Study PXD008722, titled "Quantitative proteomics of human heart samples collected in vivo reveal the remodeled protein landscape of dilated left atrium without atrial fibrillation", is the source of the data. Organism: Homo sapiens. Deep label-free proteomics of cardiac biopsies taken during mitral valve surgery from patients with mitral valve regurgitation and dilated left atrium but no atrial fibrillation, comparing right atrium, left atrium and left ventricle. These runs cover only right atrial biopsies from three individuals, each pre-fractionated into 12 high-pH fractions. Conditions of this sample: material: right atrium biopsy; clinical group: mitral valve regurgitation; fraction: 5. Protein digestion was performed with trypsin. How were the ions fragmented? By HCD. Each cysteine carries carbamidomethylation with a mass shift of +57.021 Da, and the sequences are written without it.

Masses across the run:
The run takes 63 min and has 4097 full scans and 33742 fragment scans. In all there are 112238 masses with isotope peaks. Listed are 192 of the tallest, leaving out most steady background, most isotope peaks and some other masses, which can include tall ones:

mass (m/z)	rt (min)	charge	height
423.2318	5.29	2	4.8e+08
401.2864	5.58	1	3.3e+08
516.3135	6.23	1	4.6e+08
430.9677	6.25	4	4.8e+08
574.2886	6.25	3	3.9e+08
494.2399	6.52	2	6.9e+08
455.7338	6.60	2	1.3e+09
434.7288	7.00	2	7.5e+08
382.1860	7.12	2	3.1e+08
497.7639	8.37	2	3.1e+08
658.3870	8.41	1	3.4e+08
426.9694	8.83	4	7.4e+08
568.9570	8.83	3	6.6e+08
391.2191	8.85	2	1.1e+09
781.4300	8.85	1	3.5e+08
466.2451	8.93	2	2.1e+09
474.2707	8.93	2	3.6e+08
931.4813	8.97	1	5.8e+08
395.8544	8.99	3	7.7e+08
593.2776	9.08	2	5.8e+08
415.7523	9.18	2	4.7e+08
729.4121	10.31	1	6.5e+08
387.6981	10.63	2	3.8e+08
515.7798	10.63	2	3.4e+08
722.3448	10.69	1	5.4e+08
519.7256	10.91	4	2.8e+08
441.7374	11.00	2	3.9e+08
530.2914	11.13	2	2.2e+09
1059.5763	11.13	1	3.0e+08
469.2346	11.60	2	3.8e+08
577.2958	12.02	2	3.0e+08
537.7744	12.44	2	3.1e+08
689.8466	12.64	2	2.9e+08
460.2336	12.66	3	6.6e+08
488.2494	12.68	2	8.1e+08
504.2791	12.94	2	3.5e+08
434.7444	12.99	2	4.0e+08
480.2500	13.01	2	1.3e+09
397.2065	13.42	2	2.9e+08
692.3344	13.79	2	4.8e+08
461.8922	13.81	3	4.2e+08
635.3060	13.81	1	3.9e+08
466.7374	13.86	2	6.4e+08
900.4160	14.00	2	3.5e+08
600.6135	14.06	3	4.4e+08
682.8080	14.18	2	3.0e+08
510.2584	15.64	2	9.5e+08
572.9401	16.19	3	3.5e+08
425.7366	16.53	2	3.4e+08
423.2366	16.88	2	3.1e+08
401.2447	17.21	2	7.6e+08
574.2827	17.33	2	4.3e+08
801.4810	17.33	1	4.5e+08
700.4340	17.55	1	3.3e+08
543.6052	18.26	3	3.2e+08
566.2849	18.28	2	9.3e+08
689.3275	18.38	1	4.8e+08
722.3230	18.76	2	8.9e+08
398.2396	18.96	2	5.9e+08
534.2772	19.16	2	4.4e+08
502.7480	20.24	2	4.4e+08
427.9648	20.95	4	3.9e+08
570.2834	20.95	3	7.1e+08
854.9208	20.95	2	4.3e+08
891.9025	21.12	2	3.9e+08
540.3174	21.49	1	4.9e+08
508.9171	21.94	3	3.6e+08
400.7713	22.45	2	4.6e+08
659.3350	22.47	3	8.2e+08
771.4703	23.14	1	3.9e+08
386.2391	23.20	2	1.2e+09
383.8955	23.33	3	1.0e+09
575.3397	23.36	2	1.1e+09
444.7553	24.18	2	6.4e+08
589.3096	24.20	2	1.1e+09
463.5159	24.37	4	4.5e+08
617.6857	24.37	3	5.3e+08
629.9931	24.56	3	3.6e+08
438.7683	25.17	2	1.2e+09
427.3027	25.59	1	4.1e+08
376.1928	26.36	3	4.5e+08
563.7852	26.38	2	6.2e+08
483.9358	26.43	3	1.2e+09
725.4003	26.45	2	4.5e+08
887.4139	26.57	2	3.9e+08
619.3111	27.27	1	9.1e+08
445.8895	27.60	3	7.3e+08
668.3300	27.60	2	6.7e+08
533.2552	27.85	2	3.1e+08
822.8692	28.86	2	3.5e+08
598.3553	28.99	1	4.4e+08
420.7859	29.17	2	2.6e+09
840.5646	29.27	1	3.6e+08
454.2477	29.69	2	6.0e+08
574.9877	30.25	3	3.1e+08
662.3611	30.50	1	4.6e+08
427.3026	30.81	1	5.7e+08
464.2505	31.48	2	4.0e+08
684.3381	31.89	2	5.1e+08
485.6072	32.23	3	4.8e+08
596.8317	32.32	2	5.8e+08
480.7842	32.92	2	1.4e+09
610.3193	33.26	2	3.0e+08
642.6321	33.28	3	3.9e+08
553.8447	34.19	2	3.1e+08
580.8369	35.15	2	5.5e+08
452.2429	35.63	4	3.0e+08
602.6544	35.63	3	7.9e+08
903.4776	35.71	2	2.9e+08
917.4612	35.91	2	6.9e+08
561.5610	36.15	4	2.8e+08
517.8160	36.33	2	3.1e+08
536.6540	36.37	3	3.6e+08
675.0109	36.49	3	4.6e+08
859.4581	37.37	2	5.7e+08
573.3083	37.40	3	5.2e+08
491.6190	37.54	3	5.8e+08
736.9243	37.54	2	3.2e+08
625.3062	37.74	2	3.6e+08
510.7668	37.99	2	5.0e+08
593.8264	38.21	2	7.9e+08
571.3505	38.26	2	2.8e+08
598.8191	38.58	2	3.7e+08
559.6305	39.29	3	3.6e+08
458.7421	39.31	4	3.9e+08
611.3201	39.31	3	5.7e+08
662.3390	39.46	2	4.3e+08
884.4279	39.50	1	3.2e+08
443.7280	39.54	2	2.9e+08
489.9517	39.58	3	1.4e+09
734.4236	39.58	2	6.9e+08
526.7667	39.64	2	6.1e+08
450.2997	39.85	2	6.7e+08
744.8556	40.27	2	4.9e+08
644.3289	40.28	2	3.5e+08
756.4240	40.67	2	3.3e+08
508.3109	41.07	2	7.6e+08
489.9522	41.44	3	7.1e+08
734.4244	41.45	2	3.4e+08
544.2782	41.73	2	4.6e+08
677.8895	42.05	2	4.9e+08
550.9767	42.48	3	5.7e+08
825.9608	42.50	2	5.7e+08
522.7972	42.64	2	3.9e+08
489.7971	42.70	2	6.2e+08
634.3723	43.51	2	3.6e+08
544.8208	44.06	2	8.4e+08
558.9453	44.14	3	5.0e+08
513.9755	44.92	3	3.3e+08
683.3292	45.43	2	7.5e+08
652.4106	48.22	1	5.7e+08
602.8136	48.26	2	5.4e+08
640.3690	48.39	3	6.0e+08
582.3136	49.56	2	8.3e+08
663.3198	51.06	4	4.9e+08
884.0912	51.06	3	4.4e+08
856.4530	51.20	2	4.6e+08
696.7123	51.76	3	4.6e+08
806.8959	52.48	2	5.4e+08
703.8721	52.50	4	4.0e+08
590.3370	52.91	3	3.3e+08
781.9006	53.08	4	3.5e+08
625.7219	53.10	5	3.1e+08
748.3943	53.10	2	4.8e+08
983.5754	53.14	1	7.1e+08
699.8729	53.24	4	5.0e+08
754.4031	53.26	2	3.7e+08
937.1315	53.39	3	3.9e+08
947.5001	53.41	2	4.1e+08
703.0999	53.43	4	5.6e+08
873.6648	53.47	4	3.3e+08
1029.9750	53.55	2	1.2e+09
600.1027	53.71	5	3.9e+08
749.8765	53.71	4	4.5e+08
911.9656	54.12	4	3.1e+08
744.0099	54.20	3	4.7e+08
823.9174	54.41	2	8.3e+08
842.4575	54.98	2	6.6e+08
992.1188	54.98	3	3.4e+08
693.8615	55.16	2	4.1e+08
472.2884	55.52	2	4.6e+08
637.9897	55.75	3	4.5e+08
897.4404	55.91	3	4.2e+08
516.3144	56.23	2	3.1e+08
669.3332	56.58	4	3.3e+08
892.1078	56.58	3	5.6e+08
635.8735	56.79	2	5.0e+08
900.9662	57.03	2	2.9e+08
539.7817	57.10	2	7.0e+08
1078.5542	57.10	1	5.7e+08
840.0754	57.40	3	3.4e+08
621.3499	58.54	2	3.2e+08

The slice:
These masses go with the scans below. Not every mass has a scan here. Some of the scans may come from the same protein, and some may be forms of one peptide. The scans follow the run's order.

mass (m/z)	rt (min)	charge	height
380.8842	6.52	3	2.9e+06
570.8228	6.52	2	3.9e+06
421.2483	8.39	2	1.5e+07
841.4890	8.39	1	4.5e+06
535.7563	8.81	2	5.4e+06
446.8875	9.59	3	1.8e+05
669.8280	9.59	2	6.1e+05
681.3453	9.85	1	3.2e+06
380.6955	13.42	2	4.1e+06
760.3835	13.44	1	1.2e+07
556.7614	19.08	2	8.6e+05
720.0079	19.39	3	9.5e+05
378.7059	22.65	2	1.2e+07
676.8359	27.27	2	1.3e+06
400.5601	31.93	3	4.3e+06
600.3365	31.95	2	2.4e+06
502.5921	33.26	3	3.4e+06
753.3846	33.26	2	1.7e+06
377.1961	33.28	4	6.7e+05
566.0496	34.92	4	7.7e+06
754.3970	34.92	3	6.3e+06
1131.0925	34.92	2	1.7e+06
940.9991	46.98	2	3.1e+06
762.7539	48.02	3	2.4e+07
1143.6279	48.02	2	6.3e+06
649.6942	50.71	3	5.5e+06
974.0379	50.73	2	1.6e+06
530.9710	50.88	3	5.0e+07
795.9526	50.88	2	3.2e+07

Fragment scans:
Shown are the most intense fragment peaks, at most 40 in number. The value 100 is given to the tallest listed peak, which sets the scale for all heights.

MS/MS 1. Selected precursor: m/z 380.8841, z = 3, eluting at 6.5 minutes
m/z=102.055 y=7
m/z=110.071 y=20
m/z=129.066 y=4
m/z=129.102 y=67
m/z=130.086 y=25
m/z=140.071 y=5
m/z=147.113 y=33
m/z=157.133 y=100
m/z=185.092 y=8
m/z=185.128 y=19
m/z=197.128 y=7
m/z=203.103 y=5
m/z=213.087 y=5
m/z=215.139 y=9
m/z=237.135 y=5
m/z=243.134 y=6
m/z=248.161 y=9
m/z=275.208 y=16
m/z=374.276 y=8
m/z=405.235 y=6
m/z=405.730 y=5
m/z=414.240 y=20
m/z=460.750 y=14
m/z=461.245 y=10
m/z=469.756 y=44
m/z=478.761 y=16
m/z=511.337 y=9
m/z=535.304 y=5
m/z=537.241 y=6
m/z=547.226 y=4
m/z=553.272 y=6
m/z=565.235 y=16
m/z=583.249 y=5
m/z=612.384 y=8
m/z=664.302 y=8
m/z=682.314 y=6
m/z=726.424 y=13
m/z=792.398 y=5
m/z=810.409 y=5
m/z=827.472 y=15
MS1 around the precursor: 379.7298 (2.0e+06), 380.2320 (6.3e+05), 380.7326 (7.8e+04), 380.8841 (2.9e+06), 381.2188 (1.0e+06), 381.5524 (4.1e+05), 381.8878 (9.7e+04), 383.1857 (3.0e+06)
Match: ALETNTHVKK, secure
Marked peaks: a2 = 157.13, y1-H2O = 129.10, y8-H2O(2+) = 469.76, y1 = 147.11, y1-NH3 = 130.09, imm H = 110.07, y7(2+) = 414.24, b2 = 185.13, y2 = 275.21, y8(2+) = 478.76, y7 = 827.47, y6 = 726.42, int. LE-CO = 215.14, y4 = 511.34, y5 = 612.38, y3 = 374.28, imm E = 102.06, int. LE = 243.13, y7-H2O(2+) = 405.24, y9(2+) = 535.30, y7-NH3(2+) = 405.73, int. HV = 237.14

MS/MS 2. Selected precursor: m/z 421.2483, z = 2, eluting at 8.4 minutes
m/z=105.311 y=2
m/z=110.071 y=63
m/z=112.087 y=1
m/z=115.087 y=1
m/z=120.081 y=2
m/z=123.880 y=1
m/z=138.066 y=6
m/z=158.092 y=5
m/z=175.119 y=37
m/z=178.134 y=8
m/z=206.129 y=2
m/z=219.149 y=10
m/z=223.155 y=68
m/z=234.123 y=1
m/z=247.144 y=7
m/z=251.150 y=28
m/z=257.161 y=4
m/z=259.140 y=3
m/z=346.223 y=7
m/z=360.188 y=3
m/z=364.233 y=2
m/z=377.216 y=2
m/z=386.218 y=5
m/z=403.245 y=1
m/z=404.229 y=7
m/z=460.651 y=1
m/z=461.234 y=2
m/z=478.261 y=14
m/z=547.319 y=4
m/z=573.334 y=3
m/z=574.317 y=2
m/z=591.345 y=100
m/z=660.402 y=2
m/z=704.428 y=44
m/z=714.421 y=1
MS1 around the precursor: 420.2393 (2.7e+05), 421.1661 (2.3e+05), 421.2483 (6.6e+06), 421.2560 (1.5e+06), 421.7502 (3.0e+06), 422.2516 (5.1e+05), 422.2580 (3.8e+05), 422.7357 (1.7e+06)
Match: HIITTTR, secure
Marked peaks: y5 = 591.35, a2 = 223.16, imm H = 110.07, y6 = 704.43, y1 = 175.12, b2 = 251.15, y4 = 478.26, b3-H2O = 346.22, y1-NH3 = 158.09, y5-H2O = 573.33, y3-NH3 = 360.19, y2-NH3 = 259.14, b3 = 364.23, y5-NH3 = 574.32, y4-NH3 = 461.23, y3 = 377.22, imm R-NH3 = 112.09

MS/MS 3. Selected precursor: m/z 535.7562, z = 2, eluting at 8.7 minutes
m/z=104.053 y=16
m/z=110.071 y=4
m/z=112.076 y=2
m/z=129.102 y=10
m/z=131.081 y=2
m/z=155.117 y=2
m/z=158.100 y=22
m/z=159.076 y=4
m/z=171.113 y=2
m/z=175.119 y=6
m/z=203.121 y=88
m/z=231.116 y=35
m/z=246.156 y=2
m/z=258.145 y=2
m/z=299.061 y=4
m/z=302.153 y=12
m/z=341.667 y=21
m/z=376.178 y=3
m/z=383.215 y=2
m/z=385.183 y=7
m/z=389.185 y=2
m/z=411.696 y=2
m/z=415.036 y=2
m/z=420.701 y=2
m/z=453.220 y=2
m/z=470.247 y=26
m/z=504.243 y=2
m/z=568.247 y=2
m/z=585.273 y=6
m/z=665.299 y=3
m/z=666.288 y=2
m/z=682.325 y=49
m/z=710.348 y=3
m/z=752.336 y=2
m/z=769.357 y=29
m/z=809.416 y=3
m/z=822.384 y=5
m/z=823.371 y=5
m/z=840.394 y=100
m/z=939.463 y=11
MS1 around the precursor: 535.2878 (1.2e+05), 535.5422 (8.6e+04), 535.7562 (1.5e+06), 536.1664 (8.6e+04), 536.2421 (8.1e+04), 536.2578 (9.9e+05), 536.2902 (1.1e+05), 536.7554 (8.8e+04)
Match: MVASPDSHAR, secure
Marked peaks: y8 = 840.39, a2 = 203.12, y6 = 682.33, b2 = 231.12, y7 = 769.36, y4 = 470.25, y6(2+) = 341.67, imm M = 104.05, b3 = 302.15, y9 = 939.46, y7(2+) = 385.18, y1 = 175.12, y5 = 585.27, y8-H2O = 822.38, y8-NH3 = 823.37, imm H = 110.07, int. AS = 159.08, y6-NH3 = 665.30, y7-H2O(2+) = 376.18, int. VAS = 258.15, y8-H2O(2+) = 411.70, y8(2+) = 420.70, int. VA = 171.11, y2 = 246.16, y3 = 383.22, b4 = 389.19, y4-NH3 = 453.22, y7-NH3 = 752.34, int. AS-CO = 131.08, y5-NH3 = 568.25

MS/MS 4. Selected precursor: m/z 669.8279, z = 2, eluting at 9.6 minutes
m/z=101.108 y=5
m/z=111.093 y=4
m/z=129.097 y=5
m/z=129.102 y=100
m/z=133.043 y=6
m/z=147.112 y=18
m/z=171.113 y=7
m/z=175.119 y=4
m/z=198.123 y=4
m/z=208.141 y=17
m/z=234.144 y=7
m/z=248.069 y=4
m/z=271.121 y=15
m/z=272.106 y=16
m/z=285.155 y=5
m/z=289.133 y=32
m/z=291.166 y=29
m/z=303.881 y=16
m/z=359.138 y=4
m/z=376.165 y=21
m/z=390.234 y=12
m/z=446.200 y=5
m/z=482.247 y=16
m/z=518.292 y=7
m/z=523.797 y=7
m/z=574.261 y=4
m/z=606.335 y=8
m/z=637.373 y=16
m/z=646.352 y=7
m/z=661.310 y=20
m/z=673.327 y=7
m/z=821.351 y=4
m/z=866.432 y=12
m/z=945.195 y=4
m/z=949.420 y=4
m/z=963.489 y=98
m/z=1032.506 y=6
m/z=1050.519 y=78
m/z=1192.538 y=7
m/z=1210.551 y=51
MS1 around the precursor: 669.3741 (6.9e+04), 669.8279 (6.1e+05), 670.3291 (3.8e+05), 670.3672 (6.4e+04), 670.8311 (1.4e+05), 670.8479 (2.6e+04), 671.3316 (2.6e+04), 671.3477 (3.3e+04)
Match: KCSPGYQQVGSK, secure
Marked peaks: y1-H2O = 129.10, y9 = 963.49, y10 = 1050.52, y11 = 1210.55, b2 = 289.13, y3 = 291.17, b3 = 376.17, prec-NH3(2+) = 661.31, y1 = 147.11, y9(2+) = 482.25, b2-NH3 = 272.11, b2-H2O = 271.12, y4 = 390.23, y8 = 866.43, y5 = 518.29, y6 = 646.35, y2 = 234.14, int. PGYQQV = 673.33, b11 = 1192.54, y10-H2O = 1032.51, imm C(cam) = 133.04, int. QVG = 285.16, a1 = 101.11, int. PGYQ = 446.20, int. PGYQQ = 574.26, int. CS = 248.07, b7 = 821.35, b3-NH3 = 359.14, b8 = 949.42

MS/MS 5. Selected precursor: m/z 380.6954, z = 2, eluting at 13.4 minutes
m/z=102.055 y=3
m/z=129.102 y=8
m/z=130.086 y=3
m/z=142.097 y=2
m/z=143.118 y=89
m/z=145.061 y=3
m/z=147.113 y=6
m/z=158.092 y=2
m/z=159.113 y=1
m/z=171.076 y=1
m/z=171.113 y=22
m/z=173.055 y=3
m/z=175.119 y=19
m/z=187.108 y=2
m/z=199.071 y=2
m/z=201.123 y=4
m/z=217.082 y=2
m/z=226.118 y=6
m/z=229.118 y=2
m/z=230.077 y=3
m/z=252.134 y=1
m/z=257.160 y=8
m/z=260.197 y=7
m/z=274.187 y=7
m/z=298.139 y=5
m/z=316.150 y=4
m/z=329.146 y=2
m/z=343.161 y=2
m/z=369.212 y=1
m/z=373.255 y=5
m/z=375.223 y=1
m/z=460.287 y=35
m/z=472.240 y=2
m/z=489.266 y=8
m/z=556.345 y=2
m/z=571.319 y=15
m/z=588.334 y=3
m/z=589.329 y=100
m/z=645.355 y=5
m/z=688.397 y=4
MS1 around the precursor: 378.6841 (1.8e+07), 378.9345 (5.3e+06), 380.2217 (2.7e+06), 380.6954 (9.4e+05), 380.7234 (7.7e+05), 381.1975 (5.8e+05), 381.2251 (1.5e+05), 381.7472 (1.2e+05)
Match: N[+0.9840]GVNDIK, probable
Marked peaks: y1-H2O = 129.10, y4 = 489.27, y2 = 260.20, y1 = 147.11, y6 = 645.36, y5 = 588.33, y1-NH3 = 130.09, a2 = 145.06, b2 = 173.06, y4-NH3 = 472.24, y3 = 375.22

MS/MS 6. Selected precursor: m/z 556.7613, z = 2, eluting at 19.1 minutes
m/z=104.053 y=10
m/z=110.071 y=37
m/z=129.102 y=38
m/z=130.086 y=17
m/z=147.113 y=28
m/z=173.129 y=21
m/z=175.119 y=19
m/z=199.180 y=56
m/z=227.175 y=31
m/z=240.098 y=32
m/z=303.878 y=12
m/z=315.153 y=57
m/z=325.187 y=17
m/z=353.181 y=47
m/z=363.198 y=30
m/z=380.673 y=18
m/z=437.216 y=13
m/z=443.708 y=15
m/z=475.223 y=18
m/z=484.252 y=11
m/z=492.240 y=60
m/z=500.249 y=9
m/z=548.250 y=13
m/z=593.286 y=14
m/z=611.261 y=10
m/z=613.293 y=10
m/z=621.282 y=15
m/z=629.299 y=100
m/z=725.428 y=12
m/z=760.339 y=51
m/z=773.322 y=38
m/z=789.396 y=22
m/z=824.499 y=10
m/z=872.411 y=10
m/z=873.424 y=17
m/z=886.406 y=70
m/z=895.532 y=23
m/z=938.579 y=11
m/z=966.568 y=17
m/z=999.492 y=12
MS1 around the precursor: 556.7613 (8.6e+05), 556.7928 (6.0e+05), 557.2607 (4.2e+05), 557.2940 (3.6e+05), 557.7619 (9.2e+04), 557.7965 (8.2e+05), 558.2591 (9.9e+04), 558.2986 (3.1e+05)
Match: [-17.0265]-QQLMHETSR, secure
Marked peaks: y5 = 629.30, y4 = 492.24, y5(2+) = 315.15, y6 = 760.34, b3 = 353.18, imm H = 110.07, b2 = 240.10, y3 = 363.20, y1 = 175.12, y6(2+) = 380.67, a3 = 325.19, y7 = 873.42, b5 = 621.28, a5 = 593.29, prec-NH3(2+) = 548.25, y7(2+) = 437.22, imm M = 104.05

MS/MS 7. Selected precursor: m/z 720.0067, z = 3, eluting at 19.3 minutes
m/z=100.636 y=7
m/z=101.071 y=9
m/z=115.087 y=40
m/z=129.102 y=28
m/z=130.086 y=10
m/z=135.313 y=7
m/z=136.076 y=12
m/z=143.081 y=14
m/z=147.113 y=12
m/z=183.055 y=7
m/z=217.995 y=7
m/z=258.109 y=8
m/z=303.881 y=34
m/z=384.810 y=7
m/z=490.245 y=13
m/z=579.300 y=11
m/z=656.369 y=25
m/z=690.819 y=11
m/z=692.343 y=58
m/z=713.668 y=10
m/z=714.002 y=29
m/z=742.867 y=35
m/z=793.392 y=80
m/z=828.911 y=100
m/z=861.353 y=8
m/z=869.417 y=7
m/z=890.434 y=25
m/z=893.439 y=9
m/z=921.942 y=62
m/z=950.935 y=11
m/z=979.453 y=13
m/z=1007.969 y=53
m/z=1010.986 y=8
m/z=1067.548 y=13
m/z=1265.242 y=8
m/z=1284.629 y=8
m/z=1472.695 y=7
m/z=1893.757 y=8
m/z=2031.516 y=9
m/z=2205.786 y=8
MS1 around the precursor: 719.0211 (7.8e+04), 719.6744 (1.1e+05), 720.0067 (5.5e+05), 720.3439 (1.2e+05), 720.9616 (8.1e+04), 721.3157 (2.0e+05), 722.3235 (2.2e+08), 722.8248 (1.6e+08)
Match: AAGDGEATTPEERESPTVSPR selected as M+1, secure
Marked peaks: y15(2+) = 828.91, y14(2+) = 793.39, y17(2+) = 921.94, y12(2+) = 692.34, y19(2+) = 1007.97, a2 = 115.09, y13(2+) = 742.87, prec-NH3(3+) = 714.00, y6 = 656.37, b2 = 143.08, y18(2+) = 979.45, y10(2+) = 579.30, prec-H2O(3+) = 713.67, y16(2+) = 893.44, int. GEA = 258.11

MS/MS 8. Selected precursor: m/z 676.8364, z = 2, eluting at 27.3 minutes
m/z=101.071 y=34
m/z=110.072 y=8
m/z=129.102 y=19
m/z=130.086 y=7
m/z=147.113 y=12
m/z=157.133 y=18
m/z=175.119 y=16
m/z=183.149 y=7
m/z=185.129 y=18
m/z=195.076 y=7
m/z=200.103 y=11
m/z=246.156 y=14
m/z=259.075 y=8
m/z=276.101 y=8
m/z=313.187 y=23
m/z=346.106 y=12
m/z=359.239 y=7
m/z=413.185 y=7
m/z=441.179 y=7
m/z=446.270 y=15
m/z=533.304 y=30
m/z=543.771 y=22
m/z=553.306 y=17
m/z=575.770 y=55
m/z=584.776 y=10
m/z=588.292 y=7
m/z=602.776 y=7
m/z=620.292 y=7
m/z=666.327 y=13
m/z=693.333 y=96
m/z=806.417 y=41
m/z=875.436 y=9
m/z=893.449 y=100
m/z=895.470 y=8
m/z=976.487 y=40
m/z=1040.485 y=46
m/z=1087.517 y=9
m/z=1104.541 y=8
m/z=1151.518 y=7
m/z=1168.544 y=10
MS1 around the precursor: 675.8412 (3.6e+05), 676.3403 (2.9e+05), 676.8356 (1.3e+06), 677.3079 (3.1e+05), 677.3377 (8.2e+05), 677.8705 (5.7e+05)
Match: LAQM[+15.9949]SICSSLAR, secure
Marked peaks: y8 = 893.45, y6 = 693.33, y10-H2O(2+) = 575.77, y9 = 1040.49, y7 = 806.42, y9-CH4SO = 976.49, imm Q = 101.07, y5 = 533.30, b3 = 313.19, b2 = 185.13, a2 = 157.13, y1 = 175.12, y4 = 446.27, y2 = 246.16, int. AQ = 200.10, y10(2+) = 584.78, y10 = 1168.54, y8-H2O = 875.44, int. QM[+15.9949] = 276.10, y10-CH4SO = 1104.54, y11-CH4SO(2+) = 588.29, y10-NH3 = 1151.52, y3 = 359.24, y11(2+) = 620.29

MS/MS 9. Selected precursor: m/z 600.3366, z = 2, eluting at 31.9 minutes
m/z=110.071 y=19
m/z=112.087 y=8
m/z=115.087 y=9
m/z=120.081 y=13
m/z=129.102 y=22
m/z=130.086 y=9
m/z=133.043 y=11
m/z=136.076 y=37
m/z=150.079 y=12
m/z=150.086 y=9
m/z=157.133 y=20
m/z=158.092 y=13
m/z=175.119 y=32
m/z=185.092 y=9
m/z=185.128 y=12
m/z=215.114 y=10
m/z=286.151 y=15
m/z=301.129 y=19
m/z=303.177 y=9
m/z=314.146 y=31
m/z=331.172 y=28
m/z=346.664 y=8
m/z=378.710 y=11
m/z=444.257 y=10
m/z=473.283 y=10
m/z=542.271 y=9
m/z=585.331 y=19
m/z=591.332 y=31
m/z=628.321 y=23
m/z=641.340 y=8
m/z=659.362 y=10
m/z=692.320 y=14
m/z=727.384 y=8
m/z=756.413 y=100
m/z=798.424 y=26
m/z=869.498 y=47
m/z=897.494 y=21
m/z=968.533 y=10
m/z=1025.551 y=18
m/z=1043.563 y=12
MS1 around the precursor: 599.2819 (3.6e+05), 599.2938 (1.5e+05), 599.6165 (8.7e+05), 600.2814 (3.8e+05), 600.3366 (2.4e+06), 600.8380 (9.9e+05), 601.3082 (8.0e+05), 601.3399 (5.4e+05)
Match: SSRLPWAVAGR, secure
Marked peaks: y7 = 756.41, y8 = 869.50, y1 = 175.12, prec-H2O(2+) = 591.33, b3-NH3 = 314.15, b3 = 331.17, b7 = 798.42, b8 = 897.49, b10 = 1025.55, y3-NH3 = 286.15, y1-NH3 = 158.09, y7(2+) = 378.71, b4 = 444.26, y5 = 473.28, y6 = 659.36, y2-NH3 = 215.11, b9 = 968.53, y3 = 303.18, imm R-NH3 = 112.09, b6 = 727.38

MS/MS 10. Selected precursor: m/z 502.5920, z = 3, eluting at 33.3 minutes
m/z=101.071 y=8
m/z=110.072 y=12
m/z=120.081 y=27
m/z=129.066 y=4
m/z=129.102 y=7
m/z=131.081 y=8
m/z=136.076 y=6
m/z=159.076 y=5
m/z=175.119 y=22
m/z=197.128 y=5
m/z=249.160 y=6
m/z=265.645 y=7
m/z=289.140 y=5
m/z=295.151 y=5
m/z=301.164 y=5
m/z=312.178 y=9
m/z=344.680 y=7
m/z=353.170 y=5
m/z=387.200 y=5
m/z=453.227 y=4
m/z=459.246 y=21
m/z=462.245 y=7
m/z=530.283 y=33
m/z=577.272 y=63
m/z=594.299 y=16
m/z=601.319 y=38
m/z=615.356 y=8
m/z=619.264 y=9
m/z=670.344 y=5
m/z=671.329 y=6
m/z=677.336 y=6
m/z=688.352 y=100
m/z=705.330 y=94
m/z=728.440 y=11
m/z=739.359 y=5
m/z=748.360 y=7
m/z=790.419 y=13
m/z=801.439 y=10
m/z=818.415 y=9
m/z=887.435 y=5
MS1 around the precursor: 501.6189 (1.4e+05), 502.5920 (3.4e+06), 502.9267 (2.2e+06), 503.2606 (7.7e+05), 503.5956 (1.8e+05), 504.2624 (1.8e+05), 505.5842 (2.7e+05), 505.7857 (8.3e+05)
Match: GRTFDQISAAFHR, secure
Marked peaks: y6 = 688.35, b6 = 705.33, b5 = 577.27, y5 = 601.32, y4 = 530.28, imm F = 120.08, y1 = 175.12, y3 = 459.25, a7 = 790.42, imm H = 110.07, y7 = 801.44, y2 = 312.18, b7 = 818.42, int. SA-CO = 131.08, imm Q = 101.07, b4 = 462.25, y6(2+) = 344.68, y4(2+) = 265.65, a6 = 677.34, y6-NH3 = 671.33, y5(2+) = 301.16, y2-NH3 = 295.15, b6(2+) = 353.17, b8-H2O = 887.44, int. SA = 159.08, y6-H2O = 670.34, b5(2+) = 289.14, b8(2+) = 453.23

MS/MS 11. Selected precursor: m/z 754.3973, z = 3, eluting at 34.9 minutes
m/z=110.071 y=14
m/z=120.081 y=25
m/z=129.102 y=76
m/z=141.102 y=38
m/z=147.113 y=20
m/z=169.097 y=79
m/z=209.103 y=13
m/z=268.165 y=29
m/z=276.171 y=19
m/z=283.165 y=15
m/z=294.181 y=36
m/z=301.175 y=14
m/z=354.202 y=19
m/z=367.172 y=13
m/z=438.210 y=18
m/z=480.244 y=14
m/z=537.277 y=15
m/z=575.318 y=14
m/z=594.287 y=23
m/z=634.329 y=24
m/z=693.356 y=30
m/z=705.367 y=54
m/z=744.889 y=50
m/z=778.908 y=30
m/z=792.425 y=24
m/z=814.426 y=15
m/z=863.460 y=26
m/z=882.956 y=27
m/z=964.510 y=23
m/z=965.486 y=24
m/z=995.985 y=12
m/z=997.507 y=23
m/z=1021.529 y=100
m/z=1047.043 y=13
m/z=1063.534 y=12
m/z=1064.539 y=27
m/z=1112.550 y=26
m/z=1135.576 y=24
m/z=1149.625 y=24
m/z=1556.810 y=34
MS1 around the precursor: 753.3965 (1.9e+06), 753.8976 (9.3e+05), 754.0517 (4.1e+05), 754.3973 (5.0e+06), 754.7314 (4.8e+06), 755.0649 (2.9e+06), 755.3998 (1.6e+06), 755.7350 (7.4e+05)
Match: PAVTQHAPYFKGTAVVNGEFK, secure
Marked peaks: y10 = 1021.53, b2 = 169.10, y1-H2O = 129.10, b7 = 705.37, a2 = 141.10, y2 = 294.18, y14 = 1556.81, y6 = 693.36, y14(2+) = 778.91, b3 = 268.17, y16(2+) = 882.96, b10 = 1112.55, y8 = 863.46, imm F = 120.08, y7 = 792.43, b6 = 634.33, b9 = 965.49, y11 = 1149.63, y18(2+) = 997.51, y5 = 594.29, y9 = 964.51, y1 = 147.11, y2-H2O = 276.17, int. TQHA = 438.21, y15(2+) = 814.43, y11(2+) = 575.32, y4 = 480.24, imm H = 110.07, y19(2+) = 1047.04, int. TQH = 367.17, int. HA = 209.10

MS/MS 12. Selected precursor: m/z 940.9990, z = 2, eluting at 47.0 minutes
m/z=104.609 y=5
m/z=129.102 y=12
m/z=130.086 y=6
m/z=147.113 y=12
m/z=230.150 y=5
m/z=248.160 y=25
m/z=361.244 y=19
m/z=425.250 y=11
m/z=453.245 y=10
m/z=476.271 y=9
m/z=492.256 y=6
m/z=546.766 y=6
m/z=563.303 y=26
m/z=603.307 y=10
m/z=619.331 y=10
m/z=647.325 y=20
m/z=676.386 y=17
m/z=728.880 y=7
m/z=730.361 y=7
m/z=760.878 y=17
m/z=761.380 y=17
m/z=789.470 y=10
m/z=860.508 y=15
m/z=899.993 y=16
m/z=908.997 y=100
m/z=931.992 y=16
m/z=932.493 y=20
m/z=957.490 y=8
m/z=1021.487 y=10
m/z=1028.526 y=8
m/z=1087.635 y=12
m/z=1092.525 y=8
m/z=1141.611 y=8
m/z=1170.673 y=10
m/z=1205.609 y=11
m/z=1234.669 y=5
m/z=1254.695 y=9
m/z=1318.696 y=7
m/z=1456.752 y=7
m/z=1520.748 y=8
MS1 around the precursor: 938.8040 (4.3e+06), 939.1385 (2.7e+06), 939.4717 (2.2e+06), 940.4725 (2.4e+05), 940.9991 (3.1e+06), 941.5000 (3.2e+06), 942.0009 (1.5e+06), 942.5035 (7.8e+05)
Match: KN[-17.0265]GGLGHM[+15.9949]NIALLSDLTK, favoured
Marked peaks: prec-CH4SO(2+) = 909.00, y5 = 563.30, y2 = 248.16, prec-NH3(2+) = 932.49, b7 = 647.33, y3 = 361.24, b15(2+) 13C = 761.38, y6 = 676.39, b15(2+) = 760.88, prec-H2O(2+) = 931.99, y8 = 860.51, y1-H2O = 129.10, y1 = 147.11, y10 = 1087.64, a5 = 425.25, b12 = 1205.61, y7 = 789.47, y11-CH4SO = 1170.67, b5 = 453.25, b12(2+) = 603.31, b10 = 1021.49, a7 = 619.33, y4 = 476.27, b13-CH4SO = 1254.70, b11 = 1092.53, b12-CH4SO = 1141.61, b11-CH4SO = 1028.53, b10-CH4SO = 957.49, b15 = 1520.75, b13 = 1318.70, b15-CH4SO = 1456.75, b8-CH4SO = 730.36, y1-NH3 = 130.09, b11(2+) = 546.77, b6-H2O = 492.26, y11 = 1234.67, y2-H2O = 230.15

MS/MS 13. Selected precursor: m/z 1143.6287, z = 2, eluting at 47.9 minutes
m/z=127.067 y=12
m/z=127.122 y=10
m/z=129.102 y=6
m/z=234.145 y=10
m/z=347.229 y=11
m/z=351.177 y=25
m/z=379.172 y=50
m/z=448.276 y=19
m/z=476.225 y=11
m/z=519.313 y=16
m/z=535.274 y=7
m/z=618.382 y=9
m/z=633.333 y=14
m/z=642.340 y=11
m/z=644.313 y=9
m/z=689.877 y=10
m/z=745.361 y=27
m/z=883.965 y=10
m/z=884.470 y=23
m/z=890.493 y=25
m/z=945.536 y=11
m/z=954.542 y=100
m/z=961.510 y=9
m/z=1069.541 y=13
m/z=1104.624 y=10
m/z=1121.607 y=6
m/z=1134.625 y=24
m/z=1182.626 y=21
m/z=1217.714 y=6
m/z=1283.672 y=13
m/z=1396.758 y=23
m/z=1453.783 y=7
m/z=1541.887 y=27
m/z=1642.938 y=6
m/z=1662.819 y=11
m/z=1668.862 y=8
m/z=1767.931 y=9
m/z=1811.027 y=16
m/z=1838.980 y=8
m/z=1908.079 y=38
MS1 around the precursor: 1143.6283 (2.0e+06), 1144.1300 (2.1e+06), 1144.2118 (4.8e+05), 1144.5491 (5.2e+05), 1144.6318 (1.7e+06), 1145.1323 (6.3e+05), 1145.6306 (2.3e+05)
Match: SGPHPPATPQVLTIGSQVATLSK, secure
Marked peaks: y19(2+) = 954.54, b4 = 379.17, y19 = 1908.08, b8 = 745.36, y15 = 1541.89, a4 = 351.18, y9 = 890.49, prec-H2O(2+) = 1134.63, b14 = 1396.76, b18(2+) = 884.47, b12 = 1182.63, y4 = 448.28, y18 = 1811.03, y5 = 519.31, b13-H2O(2+) = 633.33, b13 = 1283.67, b11 = 1069.54, b5 = 476.23, y3 = 347.23, b13(2+) = 642.34, y19-H2O(2+) = 945.54, y2 = 234.15, y11 = 1104.62, b14-H2O(2+) = 689.88, b20-H2O(2+) = 961.51, b7 = 644.31, b18 = 1767.93, y6 = 618.38, b19 = 1838.98, b17 = 1668.86, b11(2+) = 535.27, b15 = 1453.78, y16 = 1642.94, y12 = 1217.71, y1-H2O = 129.10

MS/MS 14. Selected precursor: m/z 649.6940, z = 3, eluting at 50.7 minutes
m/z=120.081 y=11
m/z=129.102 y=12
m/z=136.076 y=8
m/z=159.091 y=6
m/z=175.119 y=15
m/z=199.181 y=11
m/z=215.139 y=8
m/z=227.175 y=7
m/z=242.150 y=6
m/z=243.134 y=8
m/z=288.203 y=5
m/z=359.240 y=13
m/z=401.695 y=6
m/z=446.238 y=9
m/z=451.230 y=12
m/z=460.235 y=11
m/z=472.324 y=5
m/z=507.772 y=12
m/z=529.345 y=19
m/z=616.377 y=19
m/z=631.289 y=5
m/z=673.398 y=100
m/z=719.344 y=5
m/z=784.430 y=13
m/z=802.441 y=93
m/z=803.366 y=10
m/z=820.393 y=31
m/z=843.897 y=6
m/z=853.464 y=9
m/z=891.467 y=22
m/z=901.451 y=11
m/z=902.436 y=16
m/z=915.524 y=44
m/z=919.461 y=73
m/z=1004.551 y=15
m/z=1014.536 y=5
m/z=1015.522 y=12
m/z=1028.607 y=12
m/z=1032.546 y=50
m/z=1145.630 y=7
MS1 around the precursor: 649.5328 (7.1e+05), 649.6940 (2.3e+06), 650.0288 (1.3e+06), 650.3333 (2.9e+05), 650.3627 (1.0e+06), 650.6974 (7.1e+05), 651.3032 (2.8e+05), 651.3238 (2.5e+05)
Match: QISRDYGVLLEGSGLALR, secure
Marked peaks: y7 = 673.40, y8 = 802.44, b8 = 919.46, b9 = 1032.55, y9 = 915.52, b7 = 820.39, a8 = 891.47, y6 = 616.38, y5 = 529.35, b8-NH3 = 902.44, y1 = 175.12, a9 = 1004.55, y3 = 359.24, y8-H2O = 784.43, b8-H2O(2+) = 451.23, y10 = 1028.61, b9-H2O(2+) = 507.77, b9-NH3 = 1015.52, int. LL-CO = 199.18, b8-H2O = 901.45, b8(2+) = 460.24, b7-NH3 = 803.37, y16(2+) = 853.46, int. LE = 243.13, int. LE-CO = 215.14, imm Y = 136.08, b10 = 1145.63, int. LL = 227.18, b2 = 242.15, b7-H2O(2+) = 401.70, b9-H2O = 1014.54, y4 = 472.32, y2 = 288.20

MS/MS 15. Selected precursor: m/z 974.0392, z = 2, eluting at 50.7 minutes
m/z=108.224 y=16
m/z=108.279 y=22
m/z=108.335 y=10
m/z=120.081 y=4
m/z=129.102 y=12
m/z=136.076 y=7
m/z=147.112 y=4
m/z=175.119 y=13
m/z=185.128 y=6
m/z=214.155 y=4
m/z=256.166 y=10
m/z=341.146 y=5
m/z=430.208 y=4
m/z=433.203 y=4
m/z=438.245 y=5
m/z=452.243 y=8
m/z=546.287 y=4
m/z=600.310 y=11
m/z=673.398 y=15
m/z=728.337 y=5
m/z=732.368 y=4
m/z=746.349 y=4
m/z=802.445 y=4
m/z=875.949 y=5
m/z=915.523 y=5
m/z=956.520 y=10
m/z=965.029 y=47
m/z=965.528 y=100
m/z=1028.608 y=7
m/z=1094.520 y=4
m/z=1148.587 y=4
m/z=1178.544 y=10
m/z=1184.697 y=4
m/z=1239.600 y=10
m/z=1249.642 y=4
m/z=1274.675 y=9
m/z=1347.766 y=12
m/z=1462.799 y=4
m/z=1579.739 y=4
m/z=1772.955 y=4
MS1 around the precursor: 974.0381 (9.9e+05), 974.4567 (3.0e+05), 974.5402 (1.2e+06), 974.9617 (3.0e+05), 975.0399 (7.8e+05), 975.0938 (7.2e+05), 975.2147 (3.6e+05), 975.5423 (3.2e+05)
Same neutral mass as scan 14, at another charge and at about the same time. The peaks in common include scan 14's y1, y7, y8, y9 and y10.
Match: QISRDYGVLLEGSGLALR, probable
Marked peaks: prec-NH3(2+) = 965.53, prec-H2O(2+) = 965.03, y7 = 673.40, y1 = 175.12, y13 = 1347.77, b5 = 600.31, b11 = 1274.68, imm Y = 136.08, y10 = 1028.61, int. LA = 185.13, y9 = 915.52, y12 = 1184.70, b6-NH3 = 746.35, y14 = 1462.80, b17 = 1772.96, a2 = 214.16, y8 = 802.45

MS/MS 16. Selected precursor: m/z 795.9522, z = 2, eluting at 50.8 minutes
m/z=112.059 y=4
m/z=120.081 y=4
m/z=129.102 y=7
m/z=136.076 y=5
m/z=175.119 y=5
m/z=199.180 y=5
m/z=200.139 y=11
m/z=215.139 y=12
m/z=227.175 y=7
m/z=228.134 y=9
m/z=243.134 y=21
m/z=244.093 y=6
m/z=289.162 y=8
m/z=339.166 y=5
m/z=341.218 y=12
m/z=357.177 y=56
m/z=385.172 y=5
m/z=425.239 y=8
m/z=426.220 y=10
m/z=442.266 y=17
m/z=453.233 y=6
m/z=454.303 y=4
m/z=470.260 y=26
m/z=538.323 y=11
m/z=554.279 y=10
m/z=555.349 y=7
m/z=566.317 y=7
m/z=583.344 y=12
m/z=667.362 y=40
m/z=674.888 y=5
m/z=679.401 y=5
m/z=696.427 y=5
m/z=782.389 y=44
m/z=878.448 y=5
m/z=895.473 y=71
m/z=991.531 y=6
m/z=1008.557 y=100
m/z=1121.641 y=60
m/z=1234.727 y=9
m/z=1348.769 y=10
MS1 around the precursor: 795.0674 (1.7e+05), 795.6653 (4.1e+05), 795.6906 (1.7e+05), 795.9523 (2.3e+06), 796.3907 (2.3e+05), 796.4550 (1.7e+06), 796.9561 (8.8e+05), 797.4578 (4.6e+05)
Match: LENLLLLDLQHNR, secure
Marked peaks: y8 = 1008.56, y7 = 895.47, y9 = 1121.64, b3 = 357.18, y6 = 782.39, y5 = 667.36, b4 = 470.26, b2 = 243.13, a4 = 442.27, int. NLL = 341.22, a2 = 215.14, b5 = 583.34, int. NL-CO = 200.14, y11 = 1348.77, y4 = 554.28, y3 = 426.22, y10 = 1234.73, int. NL = 228.13, y2 = 289.16, b5-NH3 = 566.32, a5 = 555.35, int. LL = 227.18, int. EN = 244.09, b4-NH3 = 453.23, y8-NH3 = 991.53, b3-H2O = 339.17, int. LL-CO = 199.18, y1 = 175.12, b6 = 696.43, y7-NH3 = 878.45, b6-NH3 = 679.40, y11(2+) = 674.89, int. NLLL = 454.30

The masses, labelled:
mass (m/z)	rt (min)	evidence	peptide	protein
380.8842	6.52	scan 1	ALETNTHVKK	TMOD2
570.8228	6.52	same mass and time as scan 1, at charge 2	ALETNTHVKK	TMOD2
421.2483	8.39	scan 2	HIITTTR	BPNT1
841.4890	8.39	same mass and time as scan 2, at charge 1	HIITTTR	BPNT1
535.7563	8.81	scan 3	MVASPDSHAR	SGCA
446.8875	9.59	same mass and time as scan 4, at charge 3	KCSPGYQQVGSK	CRELD1
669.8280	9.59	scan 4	KCSPGYQQVGSK	CRELD1
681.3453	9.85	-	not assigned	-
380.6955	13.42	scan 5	N[+0.9840]GVNDIK	PRKACA
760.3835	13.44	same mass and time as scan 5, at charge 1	N[+0.9840]GVNDIK	PRKACA
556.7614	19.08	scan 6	[-17.0265]-QQLMHETSR	CCDC90B
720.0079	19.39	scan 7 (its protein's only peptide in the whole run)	AAGDGEATTPEERESPTVSPR selected as M+1	ALPK3 (rests on one peptide)
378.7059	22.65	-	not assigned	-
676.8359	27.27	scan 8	LAQM[+15.9949]SICSSLAR	BPNT1
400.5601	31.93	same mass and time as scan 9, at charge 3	SSRLPWAVAGR	SCCPDH
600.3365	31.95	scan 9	SSRLPWAVAGR	SCCPDH
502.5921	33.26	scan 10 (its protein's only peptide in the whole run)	GRTFDQISAAFHR	SLC2A4 (rests on one peptide)
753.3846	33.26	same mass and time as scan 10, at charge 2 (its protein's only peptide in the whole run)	GRTFDQISAAFHR	SLC2A4 (rests on one peptide)
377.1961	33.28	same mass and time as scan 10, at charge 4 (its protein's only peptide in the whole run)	GRTFDQISAAFHR	SLC2A4 (rests on one peptide)
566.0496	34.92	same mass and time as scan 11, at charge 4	PAVTQHAPYFKGTAVVNGEFK	PRDX3
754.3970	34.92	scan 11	PAVTQHAPYFKGTAVVNGEFK	PRDX3
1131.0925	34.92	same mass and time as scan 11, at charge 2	PAVTQHAPYFKGTAVVNGEFK	PRDX3
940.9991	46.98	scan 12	KN[-17.0265]GGLGHM[+15.9949]NIALLSDLTK (uncertain)	PRDX3, if the peptide is right
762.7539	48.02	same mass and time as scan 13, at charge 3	SGPHPPATPQVLTIGSQVATLSK	PDLIM5
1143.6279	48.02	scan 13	SGPHPPATPQVLTIGSQVATLSK	PDLIM5
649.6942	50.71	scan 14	QISRDYGVLLEGSGLALR	PRDX3
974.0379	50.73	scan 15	QISRDYGVLLEGSGLALR	PRDX3
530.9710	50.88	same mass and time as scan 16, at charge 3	LENLLLLDLQHNR	PRELP
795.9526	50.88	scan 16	LENLLLLDLQHNR	PRELP

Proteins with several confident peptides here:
- Scans 2 and 8: 2 peptides of 3'(2'),5'-bisphosphate nucleotidase 1 (BPNT1, O95861). These scans cover residues 53-64 and 190-196 of its 308 residues.
- Scans 11, 14 and 15: 2 peptides of Thioredoxin-dependent peroxide reductase, mitochondrial (PRDX3, P30048). These scans cover residues 63-83 and 167-184 of its 256 residues. Scan 12 may belong here too.